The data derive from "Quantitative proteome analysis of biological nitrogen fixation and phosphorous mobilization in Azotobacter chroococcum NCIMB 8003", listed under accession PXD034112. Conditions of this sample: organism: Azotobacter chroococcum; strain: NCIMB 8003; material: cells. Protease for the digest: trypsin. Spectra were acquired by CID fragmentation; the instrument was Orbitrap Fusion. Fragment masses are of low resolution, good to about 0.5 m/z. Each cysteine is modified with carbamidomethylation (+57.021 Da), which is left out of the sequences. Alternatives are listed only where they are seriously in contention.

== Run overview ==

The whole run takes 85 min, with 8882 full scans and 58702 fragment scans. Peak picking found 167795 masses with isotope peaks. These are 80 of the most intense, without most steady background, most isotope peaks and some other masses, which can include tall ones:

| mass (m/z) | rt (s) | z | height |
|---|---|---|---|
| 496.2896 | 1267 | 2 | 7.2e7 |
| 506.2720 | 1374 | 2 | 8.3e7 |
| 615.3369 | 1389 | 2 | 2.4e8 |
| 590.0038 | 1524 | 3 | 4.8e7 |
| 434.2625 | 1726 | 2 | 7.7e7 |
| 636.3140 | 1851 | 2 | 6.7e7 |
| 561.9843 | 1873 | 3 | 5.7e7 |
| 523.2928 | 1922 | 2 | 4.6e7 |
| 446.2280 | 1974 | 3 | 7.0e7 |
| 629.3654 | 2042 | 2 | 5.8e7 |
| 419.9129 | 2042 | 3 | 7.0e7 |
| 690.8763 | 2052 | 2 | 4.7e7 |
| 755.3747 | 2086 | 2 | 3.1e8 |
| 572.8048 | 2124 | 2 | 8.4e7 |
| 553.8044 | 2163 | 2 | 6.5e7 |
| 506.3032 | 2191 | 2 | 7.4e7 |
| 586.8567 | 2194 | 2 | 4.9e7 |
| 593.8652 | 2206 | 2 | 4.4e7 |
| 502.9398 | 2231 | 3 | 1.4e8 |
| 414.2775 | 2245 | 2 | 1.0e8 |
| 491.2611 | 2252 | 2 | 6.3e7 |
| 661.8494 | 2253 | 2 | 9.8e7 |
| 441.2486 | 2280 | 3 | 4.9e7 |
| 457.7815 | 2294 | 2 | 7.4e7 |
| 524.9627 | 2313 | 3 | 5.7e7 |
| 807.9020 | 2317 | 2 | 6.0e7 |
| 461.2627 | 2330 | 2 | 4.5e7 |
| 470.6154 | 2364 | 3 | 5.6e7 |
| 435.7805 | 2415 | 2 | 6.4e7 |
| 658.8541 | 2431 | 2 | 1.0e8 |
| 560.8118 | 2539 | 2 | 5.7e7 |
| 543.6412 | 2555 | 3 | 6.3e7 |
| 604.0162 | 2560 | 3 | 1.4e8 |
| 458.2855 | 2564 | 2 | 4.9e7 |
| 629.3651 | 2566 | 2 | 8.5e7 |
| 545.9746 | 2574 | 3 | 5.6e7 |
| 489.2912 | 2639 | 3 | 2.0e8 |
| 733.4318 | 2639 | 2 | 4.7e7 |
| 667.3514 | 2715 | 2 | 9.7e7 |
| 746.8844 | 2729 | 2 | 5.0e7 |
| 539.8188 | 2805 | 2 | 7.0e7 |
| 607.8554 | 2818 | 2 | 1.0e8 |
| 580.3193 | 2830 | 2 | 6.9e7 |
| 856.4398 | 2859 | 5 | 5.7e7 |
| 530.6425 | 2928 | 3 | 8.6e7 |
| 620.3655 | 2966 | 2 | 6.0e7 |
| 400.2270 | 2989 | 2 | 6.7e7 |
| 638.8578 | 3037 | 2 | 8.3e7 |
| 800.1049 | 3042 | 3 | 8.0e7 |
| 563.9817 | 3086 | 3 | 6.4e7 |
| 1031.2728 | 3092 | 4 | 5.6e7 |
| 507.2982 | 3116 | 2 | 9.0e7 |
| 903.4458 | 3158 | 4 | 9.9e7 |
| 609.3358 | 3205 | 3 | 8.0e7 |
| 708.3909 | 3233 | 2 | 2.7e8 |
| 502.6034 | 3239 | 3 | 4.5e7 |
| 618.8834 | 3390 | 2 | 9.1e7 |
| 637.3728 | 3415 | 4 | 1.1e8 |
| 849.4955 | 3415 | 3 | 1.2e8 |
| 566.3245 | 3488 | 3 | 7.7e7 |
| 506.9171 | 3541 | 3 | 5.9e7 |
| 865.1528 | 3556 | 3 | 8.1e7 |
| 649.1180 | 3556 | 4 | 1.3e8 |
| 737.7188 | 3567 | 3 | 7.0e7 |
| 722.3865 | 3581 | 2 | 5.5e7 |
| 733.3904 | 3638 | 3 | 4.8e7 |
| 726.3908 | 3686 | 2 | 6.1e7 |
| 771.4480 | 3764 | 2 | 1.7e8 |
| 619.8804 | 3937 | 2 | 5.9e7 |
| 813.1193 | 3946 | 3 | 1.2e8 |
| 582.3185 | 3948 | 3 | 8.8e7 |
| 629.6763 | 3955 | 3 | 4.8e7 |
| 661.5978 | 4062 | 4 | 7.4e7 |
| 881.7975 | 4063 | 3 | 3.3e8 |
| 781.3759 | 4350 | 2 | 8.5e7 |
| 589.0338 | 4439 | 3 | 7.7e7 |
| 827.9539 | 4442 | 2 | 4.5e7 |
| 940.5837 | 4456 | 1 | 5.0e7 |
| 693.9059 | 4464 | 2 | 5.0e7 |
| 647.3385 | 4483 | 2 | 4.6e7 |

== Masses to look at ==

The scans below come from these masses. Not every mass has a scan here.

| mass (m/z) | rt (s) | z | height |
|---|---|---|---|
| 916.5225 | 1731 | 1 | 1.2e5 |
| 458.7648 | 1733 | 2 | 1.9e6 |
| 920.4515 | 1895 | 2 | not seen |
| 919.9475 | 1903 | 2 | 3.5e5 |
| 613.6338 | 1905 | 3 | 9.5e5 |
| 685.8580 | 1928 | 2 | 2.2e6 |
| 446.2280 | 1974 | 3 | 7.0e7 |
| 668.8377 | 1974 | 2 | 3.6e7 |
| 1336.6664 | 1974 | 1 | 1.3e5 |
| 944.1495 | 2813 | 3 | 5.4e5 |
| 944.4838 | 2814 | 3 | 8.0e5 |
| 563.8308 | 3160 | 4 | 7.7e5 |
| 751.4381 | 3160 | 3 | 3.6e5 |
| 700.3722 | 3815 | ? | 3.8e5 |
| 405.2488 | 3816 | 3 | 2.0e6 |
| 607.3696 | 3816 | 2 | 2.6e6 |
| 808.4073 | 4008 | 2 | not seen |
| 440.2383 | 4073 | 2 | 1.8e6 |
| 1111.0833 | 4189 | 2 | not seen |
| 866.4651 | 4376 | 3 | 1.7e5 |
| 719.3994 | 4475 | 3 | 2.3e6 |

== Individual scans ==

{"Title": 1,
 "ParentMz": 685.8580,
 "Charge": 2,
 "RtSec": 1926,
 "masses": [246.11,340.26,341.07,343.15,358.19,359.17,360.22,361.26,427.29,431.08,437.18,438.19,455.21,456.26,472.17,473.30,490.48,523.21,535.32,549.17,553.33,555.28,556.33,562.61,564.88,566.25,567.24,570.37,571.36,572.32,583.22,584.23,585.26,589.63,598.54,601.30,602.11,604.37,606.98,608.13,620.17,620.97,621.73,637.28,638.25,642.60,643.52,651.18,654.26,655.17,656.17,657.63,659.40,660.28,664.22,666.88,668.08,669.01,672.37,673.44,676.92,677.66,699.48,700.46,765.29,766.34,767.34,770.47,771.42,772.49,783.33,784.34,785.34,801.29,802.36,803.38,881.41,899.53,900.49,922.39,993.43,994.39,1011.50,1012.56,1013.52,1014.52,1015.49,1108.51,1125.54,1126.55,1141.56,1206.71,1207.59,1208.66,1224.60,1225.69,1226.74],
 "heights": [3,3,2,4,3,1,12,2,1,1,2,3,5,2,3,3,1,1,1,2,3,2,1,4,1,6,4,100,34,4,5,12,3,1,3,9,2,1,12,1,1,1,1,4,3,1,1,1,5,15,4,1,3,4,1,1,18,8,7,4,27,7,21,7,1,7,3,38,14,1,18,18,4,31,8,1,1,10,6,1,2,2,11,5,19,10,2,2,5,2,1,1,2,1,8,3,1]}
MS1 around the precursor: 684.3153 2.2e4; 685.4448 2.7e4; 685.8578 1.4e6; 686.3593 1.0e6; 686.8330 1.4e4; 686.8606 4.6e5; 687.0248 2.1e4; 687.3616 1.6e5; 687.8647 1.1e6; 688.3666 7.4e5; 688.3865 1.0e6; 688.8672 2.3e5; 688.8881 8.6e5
Peptide candidates: {"GTAQNEAEPINVK": "secure"}
Fragment assignments:
246.11 y2+
340.26 b4-H2O+
343.15 y3-NH3+
358.19 b4+
359.17 b4+ isotope
360.22 y3+
361.26 y3+ isotope
455.21 b5-NH3+
472.17 b5+
473.30 y4+
553.33 y5-NH3+
570.37 y5+
571.36 y5+ isotope
583.22 b6-H2O+
584.23 b6-NH3+
585.26 b6-NH3+ isotope
601.30 b6+
602.11 b6+ isotope
606.98 y11++
654.26 b7-H2O+
672.37 b7+
673.44 b7+ isotope
676.92 p-H2O++
699.48 y6+
700.46 y6+ isotope
770.47 y7+
771.42 y7+ isotope
783.33 b8-H2O+
784.34 b8-NH3+
785.34 b8-NH3+ isotope
801.29 b8+
802.36 b8+ isotope
899.53 y8+
900.49 y8+ isotope
1011.50 b10+
1012.56 b10+ isotope
1013.52 y9+
1014.52 y9+ isotope
1125.54 b11+
1126.55 b11+ isotope
1207.59 b12-NH3+
1208.66 b12-NH3+ isotope
1224.60 b12+
1225.69 b12+ isotope

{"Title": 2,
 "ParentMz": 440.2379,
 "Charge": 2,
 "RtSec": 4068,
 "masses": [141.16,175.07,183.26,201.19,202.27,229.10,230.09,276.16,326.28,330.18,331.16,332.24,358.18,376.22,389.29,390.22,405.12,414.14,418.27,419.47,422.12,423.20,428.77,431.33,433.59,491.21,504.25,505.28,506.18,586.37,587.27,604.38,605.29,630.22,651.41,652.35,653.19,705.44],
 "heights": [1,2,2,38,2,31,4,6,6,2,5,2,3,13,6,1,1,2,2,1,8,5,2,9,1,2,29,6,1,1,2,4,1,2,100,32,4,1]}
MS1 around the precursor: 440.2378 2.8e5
Peptide candidates: {"DLFDLTR": "secure"}
Fragment assignments:
175.07 y1+
201.19 a2+
229.10 b2+
276.16 y2+
326.28 y5++
358.18 b3-H2O+
376.22 b3+
389.29 y3+
390.22 y3+ isotope
431.33 p-H2O++
491.21 b4+
504.25 y4+
505.28 y4+ isotope
604.38 b5+
605.29 b5+ isotope
651.41 y5+
652.35 y5+ isotope

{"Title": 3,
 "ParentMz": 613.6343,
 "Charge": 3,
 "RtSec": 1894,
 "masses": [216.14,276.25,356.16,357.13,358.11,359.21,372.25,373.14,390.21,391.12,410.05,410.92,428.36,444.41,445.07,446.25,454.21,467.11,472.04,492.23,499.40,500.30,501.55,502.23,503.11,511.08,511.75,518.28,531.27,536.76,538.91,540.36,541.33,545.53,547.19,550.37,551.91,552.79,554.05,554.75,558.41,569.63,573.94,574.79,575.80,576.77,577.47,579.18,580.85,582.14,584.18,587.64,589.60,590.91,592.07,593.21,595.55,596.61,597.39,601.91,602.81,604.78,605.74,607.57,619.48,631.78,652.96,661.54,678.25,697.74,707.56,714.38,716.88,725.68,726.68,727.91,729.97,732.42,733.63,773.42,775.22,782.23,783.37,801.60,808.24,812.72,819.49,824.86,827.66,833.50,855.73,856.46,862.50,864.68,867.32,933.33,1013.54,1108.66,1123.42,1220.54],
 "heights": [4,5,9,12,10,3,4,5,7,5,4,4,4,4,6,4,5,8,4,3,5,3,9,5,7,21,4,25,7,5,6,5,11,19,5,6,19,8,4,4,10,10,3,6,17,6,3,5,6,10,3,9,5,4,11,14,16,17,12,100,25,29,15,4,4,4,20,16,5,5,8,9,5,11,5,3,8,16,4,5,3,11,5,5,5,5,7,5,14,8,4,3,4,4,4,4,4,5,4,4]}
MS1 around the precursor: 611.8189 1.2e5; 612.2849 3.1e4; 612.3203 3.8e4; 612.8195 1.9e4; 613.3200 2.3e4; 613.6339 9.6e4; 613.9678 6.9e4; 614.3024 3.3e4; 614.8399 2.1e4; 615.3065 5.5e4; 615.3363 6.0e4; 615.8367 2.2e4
Peptide candidates: {"SRQPDYADSSLTQNTR": "secure"}
Fragment assignments:
216.14 a2+
276.25 y2+
390.21 y3+
511.08 b9++ or y9++
518.28 y4+
584.18 b5+
601.91 b11-H2O++
661.54 b12++
714.38 y6-H2O+
725.68 b13++ or y13-H2O++
732.42 y6+
782.23 b14++
819.49 y7+
933.33 b8+
1220.54 b11+

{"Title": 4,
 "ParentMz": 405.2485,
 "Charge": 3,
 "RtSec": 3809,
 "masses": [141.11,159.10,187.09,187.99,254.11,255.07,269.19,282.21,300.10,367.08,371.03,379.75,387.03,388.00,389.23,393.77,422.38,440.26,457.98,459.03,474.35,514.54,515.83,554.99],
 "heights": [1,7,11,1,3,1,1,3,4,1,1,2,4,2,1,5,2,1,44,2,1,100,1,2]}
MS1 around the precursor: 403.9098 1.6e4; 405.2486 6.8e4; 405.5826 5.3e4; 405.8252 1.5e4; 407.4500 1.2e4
Peptide candidates: {"DALAQLKDLVK": "probable"}
Fragment assignments:
159.10 a2+
187.09 b2+
300.10 b3+
457.98 y8++
514.54 y9++

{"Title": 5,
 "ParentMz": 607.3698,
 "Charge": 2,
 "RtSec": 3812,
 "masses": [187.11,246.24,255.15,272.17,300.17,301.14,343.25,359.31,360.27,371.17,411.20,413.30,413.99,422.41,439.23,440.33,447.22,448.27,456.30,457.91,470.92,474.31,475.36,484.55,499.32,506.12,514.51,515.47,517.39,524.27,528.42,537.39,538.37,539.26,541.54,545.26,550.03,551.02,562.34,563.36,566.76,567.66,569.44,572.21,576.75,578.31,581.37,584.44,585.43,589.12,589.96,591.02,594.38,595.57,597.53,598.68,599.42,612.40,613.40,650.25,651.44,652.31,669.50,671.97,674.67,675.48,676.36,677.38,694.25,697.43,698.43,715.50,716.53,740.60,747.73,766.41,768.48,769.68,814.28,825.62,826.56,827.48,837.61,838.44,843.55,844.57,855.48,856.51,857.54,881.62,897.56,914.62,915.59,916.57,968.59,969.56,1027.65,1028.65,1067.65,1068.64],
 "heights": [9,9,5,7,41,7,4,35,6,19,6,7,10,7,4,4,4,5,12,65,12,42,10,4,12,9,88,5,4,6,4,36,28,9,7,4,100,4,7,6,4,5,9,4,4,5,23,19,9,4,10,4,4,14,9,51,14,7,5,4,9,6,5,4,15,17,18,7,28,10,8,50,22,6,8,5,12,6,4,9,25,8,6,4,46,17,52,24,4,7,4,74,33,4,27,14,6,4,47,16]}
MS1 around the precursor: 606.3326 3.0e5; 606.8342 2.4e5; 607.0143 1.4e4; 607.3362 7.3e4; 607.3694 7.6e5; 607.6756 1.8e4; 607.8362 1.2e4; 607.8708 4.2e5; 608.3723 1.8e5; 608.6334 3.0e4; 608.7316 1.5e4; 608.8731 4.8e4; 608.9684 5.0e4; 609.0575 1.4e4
Same neutral mass as scan 4, in a different charge state and at about the same time. Shared peaks include scan 4's b2+, b3+, y8++ and y9++.
Peptide candidates: {"DALAQLKDLVK": "secure"}
Fragment assignments:
187.11 b2+
246.24 y2+
272.17 a3+
300.17 b3+
343.25 a4+
359.31 y3+
360.27 y3+ isotope
371.17 b4+
456.30 y4-H2O+
457.91 y8++
474.31 y4+
475.36 y4+ isotope
499.32 b5+
514.51 y9++
550.03 y10++
584.44 y5-H2O+
594.38 b6-H2O+
598.68 p-H2O++
612.40 b6+
697.43 y6-H2O+
715.50 y6+
716.53 y6+ isotope
826.56 y7-NH3+
843.55 y7+
844.57 y7+ isotope
855.48 b8+
856.51 b8+ isotope
897.56 y8-NH3+
914.62 y8+
915.59 y8+ isotope
968.59 b9+
969.56 b9+ isotope
1027.65 y9+
1028.65 y9+ isotope
1067.65 b10+
1068.64 b10+ isotope

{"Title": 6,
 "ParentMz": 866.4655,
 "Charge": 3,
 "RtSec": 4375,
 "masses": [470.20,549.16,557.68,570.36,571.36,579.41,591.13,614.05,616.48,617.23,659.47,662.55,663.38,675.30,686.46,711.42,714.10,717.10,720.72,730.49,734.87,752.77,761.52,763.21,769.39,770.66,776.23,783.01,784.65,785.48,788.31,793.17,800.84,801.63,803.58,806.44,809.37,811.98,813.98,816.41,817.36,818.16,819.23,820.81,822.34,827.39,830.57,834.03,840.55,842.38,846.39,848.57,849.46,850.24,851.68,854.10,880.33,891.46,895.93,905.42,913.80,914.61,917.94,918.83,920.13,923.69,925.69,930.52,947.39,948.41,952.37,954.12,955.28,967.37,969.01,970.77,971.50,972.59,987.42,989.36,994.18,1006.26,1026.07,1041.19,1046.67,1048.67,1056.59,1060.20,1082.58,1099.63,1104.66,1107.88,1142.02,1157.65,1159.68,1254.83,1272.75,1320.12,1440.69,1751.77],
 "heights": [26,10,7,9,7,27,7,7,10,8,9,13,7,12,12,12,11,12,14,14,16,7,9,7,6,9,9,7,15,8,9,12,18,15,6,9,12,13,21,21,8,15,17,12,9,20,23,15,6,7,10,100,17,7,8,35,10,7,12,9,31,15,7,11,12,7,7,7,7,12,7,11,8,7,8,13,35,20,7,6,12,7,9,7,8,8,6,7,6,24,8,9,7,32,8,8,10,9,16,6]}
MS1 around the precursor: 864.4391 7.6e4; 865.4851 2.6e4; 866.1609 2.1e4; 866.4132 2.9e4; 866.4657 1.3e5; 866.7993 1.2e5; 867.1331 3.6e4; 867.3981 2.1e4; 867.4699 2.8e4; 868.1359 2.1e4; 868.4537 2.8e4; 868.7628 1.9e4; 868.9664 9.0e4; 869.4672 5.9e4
Peptide candidates: {"GMVAEVAKNAPADADPLVSVLETTAK": "secure"}
Fragment assignments:
470.20 b5-H2O+
549.16 y5+
579.41 y11++
662.55 y6+
761.52 y7+
813.98 y16++
840.55 y17-H2O++
848.57 y8+
918.83 b19++
930.52 y9-NH3+
947.39 y9+
970.77 y19++
971.50 b10+
972.59 b10+ isotope
1006.26 y20++
1046.67 y21-H2O++
1157.65 y11+
1272.75 y12+
1440.69 b15+

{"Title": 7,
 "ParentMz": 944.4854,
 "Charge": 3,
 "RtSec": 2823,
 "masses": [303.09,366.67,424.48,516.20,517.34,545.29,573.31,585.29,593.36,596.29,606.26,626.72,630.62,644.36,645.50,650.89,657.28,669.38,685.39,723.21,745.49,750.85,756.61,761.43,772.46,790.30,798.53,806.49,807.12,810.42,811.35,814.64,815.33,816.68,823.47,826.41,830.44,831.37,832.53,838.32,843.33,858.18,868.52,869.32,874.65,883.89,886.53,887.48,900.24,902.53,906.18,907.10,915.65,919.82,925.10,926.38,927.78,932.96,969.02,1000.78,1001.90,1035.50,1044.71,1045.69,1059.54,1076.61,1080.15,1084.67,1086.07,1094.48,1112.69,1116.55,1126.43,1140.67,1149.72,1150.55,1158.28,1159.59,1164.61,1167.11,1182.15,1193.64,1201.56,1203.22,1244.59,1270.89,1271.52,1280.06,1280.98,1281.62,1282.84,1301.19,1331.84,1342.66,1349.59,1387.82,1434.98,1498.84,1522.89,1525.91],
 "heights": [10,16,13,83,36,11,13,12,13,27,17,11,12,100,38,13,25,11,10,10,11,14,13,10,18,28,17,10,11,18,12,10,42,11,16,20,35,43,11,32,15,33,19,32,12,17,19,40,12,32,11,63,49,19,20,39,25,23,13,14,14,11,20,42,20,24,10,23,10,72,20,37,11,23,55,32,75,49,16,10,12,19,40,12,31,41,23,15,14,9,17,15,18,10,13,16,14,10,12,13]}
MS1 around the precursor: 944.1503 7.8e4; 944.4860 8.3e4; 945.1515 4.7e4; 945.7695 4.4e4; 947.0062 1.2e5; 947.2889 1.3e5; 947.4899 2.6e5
Peptide candidates: {"SVTEQQKNLSESAQVDQQSVQPFPR as its M+1 isotope": "secure"}
Fragment assignments:
516.20 y4+
517.34 y4+ isotope
545.29 b5+
644.36 y5+
645.50 y5+ isotope
650.89 y11++
657.28 b12-H2O++
750.85 y13++
806.49 b15-H2O++
815.33 b15++
830.44 y7+
858.18 y15++
1035.50 b19-H2O++
1044.71 b19++
1094.48 b20++
1158.28 b21++
1201.56 y10+
1244.59 b11+
1280.06 b23++

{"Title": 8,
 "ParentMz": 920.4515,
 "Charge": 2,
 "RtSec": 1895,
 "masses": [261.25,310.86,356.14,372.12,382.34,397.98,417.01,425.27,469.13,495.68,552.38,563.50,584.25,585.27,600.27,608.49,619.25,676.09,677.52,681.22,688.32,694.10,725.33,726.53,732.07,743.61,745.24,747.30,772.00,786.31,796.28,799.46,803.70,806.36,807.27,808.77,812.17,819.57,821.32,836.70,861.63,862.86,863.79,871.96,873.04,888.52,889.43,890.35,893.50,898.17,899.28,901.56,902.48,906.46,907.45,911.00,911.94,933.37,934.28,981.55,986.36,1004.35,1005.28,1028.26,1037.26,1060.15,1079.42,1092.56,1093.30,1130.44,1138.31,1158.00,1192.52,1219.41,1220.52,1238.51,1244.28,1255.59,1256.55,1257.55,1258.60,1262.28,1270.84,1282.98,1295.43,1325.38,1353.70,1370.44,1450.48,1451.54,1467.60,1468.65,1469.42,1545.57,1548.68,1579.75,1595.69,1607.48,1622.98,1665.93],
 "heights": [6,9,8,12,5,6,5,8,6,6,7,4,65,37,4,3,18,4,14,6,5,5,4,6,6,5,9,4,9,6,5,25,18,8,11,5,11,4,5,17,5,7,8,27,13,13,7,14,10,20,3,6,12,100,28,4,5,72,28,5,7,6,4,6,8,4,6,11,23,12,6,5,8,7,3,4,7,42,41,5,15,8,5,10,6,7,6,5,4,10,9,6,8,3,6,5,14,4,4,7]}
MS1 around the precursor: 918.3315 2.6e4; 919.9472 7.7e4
Peptide candidates: {"SRQPDYADSSLTQNTR as its M+1 isotope": "secure"}
Fragment assignments:
372.12 b3+
469.13 b4+
584.25 b5+
619.25 y5+
747.30 b6+
906.46 y8+
907.45 y8+ isotope
911.00 p-H2O++
933.37 b8+
934.28 b8+ isotope
1004.35 y9-NH3+
1005.28 y9-NH3+ isotope
1079.42 a10+
1092.56 y10+
1192.52 a11+
1220.52 b11+
1238.51 y11-NH3+
1255.59 y11+
1256.55 y11+ isotope
1467.60 y13+
1468.65 y13+ isotope
1545.57 b14-H2O+
1595.69 y14+

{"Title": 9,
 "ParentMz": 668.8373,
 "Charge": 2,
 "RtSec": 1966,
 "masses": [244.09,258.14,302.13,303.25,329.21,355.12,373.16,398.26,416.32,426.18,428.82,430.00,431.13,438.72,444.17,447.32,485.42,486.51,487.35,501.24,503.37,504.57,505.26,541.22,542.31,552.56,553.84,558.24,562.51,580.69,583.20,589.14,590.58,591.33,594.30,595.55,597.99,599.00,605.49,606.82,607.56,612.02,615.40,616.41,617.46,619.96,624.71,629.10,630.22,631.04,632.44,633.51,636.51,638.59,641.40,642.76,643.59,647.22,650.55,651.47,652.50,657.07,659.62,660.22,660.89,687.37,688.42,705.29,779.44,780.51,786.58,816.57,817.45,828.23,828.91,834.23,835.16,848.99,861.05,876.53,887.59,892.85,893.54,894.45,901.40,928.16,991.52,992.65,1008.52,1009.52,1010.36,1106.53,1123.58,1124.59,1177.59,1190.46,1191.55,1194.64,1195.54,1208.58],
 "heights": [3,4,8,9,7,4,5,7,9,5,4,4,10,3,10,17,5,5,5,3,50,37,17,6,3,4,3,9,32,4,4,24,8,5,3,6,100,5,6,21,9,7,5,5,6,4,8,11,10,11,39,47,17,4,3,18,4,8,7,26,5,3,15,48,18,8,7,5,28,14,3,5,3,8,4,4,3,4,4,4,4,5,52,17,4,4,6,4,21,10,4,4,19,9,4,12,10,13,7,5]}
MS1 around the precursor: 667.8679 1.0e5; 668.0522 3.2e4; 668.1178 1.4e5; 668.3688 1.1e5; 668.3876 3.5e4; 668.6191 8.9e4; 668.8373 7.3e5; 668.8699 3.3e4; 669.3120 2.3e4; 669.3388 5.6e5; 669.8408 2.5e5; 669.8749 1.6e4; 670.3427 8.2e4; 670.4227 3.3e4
Peptide candidates: {"AAADDNFESLRK": "secure"}
Fragment assignments:
303.25 y2+
329.21 b4+
416.32 y3+
426.18 b5-H2O+
444.17 b5+
447.32 y7++
485.42 y4-H2O+
503.37 y4+
541.22 b6-NH3+
558.24 b6+
562.51 y9++
597.99 y10++
615.40 y5-NH3+
632.44 y5+
633.51 y11++
660.22 p-H2O++
687.37 b7-H2O+
705.29 b7+
779.44 y6+
780.51 y6+ isotope
876.53 y7-NH3+
893.54 y7+
894.45 y7+ isotope
991.52 y8-NH3+
992.65 y8-NH3+ isotope
1008.52 y8+
1009.52 y8+ isotope
1106.53 y9-NH3+
1123.58 y9+
1124.59 y9+ isotope
1177.59 y10-NH3+
1190.46 b11+
1191.55 b11+ isotope
1194.64 y10+
1195.54 y10+ isotope

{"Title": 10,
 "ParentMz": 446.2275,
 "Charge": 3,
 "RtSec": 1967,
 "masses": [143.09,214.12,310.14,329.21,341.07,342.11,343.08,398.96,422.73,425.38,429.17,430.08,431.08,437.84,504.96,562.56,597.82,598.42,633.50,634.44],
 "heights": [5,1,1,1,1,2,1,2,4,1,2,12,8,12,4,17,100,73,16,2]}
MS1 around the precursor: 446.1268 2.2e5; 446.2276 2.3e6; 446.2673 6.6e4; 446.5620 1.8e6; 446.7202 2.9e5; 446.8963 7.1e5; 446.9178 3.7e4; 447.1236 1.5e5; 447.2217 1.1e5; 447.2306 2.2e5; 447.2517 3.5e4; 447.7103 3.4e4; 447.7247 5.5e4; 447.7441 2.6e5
Same neutral mass as scan 9, at another charge and at about the same time. Shared peaks include scan 9's y9++, y10++ and y11++.
Peptide candidates: {"AAADDNFESLRK": "probable"}
Fragment assignments:
143.09 b2+
398.96 y10+++
422.73 y11+++
504.96 y8++
562.56 y9++
597.82 y10++
633.50 y11++

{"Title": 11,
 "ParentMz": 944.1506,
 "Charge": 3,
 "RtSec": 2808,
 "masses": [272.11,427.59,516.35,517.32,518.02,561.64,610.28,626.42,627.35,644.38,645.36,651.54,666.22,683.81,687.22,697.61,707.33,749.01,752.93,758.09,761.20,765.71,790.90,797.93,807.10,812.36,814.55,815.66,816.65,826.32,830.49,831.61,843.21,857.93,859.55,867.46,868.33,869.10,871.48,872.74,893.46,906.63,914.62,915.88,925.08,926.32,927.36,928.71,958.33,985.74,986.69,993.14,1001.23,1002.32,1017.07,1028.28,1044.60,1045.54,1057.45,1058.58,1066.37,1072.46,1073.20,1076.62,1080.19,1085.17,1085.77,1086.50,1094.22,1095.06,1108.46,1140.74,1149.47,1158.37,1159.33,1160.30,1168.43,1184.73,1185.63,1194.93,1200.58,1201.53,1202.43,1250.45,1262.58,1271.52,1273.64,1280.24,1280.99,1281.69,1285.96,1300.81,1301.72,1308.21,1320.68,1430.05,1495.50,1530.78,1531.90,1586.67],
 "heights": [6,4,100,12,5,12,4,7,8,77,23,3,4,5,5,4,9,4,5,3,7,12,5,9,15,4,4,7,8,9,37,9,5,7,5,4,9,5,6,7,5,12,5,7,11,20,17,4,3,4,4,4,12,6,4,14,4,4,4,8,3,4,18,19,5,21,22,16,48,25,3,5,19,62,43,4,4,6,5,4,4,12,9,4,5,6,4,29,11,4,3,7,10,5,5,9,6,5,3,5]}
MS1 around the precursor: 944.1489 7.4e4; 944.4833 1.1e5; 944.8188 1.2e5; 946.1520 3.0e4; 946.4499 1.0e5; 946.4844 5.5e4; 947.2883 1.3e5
Peptide candidates: {"SVTEQQKNLSESAQVDQQSVQPFPR": "secure"}
Fragment assignments:
272.11 y2+
516.35 y4+
517.32 y4+ isotope
627.35 y5-NH3+
644.38 y5+
645.36 y5+ isotope
765.71 b14++
830.49 y7+
831.61 y7+ isotope
1001.23 b18++
1028.28 b9+
1044.60 b19++
1085.17 b20-H2O++
1086.50 y9+
1094.22 b20++
1149.47 b21-H2O++ or b21-NH3++
1158.37 b21++
1201.53 y10+
1202.43 y10+ isotope
1280.24 b23++
1300.81 y11+
1530.78 b14+
1531.90 b14+ isotope
1586.67 y14+

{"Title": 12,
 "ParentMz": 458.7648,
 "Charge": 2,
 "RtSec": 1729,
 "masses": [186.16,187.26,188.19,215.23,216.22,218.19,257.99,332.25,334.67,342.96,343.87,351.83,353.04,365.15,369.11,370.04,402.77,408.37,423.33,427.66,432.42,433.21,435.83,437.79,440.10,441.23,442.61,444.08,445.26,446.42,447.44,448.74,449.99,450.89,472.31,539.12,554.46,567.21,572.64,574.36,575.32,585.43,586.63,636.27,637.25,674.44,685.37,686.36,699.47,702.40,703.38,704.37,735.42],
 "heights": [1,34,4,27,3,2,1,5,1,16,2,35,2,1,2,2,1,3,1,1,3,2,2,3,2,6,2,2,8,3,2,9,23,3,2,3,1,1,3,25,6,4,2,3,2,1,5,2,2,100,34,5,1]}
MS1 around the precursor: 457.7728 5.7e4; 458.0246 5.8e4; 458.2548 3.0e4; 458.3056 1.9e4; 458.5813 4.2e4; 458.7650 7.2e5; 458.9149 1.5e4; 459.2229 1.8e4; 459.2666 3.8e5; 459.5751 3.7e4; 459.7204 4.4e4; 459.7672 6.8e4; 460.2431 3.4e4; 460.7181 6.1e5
Peptide candidates: {"TLQELNAK": "secure"}
Fragment assignments:
187.26 a2+
215.23 b2+
218.19 y2+
332.25 y3+
342.96 y6-H2O++
351.83 y6++
408.37 y7++
445.26 y4+
449.99 p-H2O++
472.31 b4+
574.36 y5+
575.32 y5+ isotope
585.43 b5+
586.63 b5+ isotope
685.37 y6-NH3+
686.36 y6-NH3+ isotope
702.40 y6+
703.38 y6+ isotope

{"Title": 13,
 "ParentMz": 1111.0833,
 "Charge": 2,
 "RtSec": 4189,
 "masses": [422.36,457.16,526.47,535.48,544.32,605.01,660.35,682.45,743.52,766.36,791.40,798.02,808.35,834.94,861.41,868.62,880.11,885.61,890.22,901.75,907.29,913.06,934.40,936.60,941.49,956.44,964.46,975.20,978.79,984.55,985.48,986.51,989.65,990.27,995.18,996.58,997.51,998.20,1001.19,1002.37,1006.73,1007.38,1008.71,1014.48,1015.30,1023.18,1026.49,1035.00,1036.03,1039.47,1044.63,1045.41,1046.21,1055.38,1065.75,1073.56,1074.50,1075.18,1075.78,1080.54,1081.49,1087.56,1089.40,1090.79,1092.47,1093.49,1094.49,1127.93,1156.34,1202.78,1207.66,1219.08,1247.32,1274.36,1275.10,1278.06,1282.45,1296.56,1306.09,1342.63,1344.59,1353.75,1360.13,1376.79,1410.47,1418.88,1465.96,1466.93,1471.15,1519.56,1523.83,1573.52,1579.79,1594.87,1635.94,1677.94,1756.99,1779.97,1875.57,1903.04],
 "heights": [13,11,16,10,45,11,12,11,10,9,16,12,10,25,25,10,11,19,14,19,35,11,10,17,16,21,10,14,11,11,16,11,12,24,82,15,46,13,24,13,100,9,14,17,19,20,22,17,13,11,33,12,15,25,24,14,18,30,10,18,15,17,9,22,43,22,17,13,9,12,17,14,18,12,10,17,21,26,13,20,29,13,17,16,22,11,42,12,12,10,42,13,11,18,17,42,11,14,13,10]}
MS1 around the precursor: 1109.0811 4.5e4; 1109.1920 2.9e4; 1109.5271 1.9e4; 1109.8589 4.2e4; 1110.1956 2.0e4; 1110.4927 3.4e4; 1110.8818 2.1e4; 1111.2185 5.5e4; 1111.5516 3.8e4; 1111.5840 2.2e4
Peptide candidates: {"AGISQGLAGLFLEAHPDPDNAK": "secure"}
Fragment assignments:
457.16 b5+
544.32 y5+
798.02 y15++
868.62 b10+
964.46 y9+
1075.78 y21++
1353.75 y12+
1465.96 b15+
1523.83 y14+
1594.87 y15+
1677.94 b17+
1756.99 b18-H2O+

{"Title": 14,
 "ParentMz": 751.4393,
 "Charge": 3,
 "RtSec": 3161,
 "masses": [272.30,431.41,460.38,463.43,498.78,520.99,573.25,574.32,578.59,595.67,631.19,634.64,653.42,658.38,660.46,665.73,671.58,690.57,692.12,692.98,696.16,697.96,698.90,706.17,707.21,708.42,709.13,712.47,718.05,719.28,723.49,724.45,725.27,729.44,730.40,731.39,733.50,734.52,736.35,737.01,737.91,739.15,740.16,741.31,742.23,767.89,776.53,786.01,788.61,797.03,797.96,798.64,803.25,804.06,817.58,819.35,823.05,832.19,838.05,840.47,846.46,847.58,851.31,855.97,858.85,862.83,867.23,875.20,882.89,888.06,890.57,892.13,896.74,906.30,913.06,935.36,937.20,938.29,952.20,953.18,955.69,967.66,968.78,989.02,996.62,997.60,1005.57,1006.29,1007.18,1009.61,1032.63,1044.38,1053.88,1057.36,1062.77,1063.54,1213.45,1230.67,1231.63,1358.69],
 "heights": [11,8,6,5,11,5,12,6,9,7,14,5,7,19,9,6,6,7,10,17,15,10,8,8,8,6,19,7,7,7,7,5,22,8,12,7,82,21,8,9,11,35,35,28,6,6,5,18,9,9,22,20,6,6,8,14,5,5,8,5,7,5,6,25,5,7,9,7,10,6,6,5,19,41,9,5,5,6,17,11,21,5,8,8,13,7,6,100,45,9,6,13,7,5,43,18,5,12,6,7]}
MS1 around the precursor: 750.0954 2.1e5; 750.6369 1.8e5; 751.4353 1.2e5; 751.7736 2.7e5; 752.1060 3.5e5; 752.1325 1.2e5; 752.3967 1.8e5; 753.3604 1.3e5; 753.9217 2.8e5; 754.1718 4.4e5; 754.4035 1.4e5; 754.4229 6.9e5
Peptide candidates: {"KITVTDTILRDAHQSLIATR": "secure"}
Fragment assignments:
272.30 b5++
460.38 y4+
498.78 y13+++ or y9++
573.25 y5+
634.64 y11++
658.38 b6+
660.46 y6+
709.13 y19+++
788.61 y7+
797.03 b14++
797.96 y14++
840.47 b15++
906.30 y16++
955.69 y17++
967.66 b9-H2O+
989.02 b18++
996.62 y9+
997.60 y9+ isotope
1006.29 y18++
1062.77 y19++

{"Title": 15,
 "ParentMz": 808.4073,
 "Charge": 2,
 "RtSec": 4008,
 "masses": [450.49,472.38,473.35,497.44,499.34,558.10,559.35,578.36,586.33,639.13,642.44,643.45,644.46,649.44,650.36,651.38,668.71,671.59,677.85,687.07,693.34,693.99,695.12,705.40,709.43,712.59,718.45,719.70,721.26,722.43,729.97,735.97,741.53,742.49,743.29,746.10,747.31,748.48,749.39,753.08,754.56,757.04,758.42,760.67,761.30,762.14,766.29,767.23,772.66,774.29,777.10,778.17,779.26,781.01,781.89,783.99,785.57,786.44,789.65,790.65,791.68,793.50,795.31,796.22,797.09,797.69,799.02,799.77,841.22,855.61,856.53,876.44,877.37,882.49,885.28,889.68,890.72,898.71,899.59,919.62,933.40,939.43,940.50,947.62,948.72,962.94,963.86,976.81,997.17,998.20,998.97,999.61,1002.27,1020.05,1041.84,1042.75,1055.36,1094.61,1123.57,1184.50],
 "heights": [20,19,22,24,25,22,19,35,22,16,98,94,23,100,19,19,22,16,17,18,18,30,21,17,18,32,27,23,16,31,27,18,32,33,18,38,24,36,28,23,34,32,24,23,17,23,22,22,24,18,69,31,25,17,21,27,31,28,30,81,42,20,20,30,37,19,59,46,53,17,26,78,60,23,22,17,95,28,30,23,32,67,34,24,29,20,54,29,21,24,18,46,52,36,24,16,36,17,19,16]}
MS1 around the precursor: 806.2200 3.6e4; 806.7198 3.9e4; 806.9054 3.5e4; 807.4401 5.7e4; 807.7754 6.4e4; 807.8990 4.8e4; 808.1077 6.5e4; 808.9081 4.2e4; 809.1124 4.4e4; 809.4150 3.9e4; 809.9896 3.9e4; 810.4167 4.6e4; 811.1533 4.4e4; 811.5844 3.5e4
Peptide candidates: {"YSAAEFAGAVAQFQR": "probable"}
Fragment assignments:
578.36 y4+
649.44 y5+
650.36 y5+ isotope
651.38 b6-H2O+
748.48 y6+
876.44 y8+
947.62 y9+
1094.61 y10+

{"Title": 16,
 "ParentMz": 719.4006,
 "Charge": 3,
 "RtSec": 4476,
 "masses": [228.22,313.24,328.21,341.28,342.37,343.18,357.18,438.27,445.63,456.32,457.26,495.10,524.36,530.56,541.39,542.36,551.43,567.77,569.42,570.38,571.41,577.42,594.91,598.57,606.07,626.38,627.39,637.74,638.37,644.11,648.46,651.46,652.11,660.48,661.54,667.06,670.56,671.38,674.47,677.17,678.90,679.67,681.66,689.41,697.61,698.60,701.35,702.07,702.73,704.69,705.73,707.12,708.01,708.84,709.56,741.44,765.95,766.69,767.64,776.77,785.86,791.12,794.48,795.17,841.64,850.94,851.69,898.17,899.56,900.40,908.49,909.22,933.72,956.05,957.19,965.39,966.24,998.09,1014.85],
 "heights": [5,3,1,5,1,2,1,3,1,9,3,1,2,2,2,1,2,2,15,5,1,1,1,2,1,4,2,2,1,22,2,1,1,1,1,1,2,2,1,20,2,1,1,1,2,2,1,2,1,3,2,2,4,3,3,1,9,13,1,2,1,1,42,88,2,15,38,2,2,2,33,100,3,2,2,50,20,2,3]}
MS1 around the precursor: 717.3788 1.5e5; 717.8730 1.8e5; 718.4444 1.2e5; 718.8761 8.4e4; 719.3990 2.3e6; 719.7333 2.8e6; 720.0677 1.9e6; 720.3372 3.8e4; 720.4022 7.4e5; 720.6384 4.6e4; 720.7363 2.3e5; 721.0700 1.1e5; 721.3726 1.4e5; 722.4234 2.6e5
Peptide candidates: {"GAVIDLGNDIEAVLKASEVSR": "secure"}
Fragment assignments:
228.22 b3+
313.24 a4+
341.28 b4+
438.27 b5-H2O+
456.32 b5+
457.26 b5+ isotope
541.39 a6+
569.42 b6+
570.38 b6+ isotope
626.38 b7+
627.39 b7+ isotope
644.11 y18+++
648.46 y6+
677.17 y19+++
765.95 y14++
794.48 y15++
850.94 y16++
899.56 y17-H2O++
908.49 y17++
956.05 y18-H2O++
965.39 y18++
1014.85 y19++

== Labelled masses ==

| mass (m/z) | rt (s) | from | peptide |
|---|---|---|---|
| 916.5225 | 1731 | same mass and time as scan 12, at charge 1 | TLQELNAK |
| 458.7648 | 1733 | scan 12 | TLQELNAK |
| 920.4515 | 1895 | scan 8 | SRQPDYADSSLTQNTR as its M+1 isotope |
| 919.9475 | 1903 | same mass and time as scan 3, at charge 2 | SRQPDYADSSLTQNTR |
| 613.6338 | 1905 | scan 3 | SRQPDYADSSLTQNTR |
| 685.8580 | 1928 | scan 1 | GTAQNEAEPINVK |
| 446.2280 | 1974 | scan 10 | AAADDNFESLRK |
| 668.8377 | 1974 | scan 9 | AAADDNFESLRK |
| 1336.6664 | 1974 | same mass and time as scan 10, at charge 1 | AAADDNFESLRK |
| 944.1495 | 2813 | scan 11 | SVTEQQKNLSESAQVDQQSVQPFPR |
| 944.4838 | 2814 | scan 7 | SVTEQQKNLSESAQVDQQSVQPFPR as its M+1 isotope |
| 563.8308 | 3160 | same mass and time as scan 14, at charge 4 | KITVTDTILRDAHQSLIATR |
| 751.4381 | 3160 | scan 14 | KITVTDTILRDAHQSLIATR |
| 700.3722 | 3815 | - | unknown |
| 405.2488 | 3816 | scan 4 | DALAQLKDLVK |
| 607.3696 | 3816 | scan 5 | DALAQLKDLVK |
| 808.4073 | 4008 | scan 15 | YSAAEFAGAVAQFQR |
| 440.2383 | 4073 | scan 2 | DLFDLTR |
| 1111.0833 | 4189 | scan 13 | AGISQGLAGLFLEAHPDPDNAK |
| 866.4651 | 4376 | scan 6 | GMVAEVAKNAPADADPLVSVLETTAK |
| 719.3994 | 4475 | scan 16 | GAVIDLGNDIEAVLKASEVSR |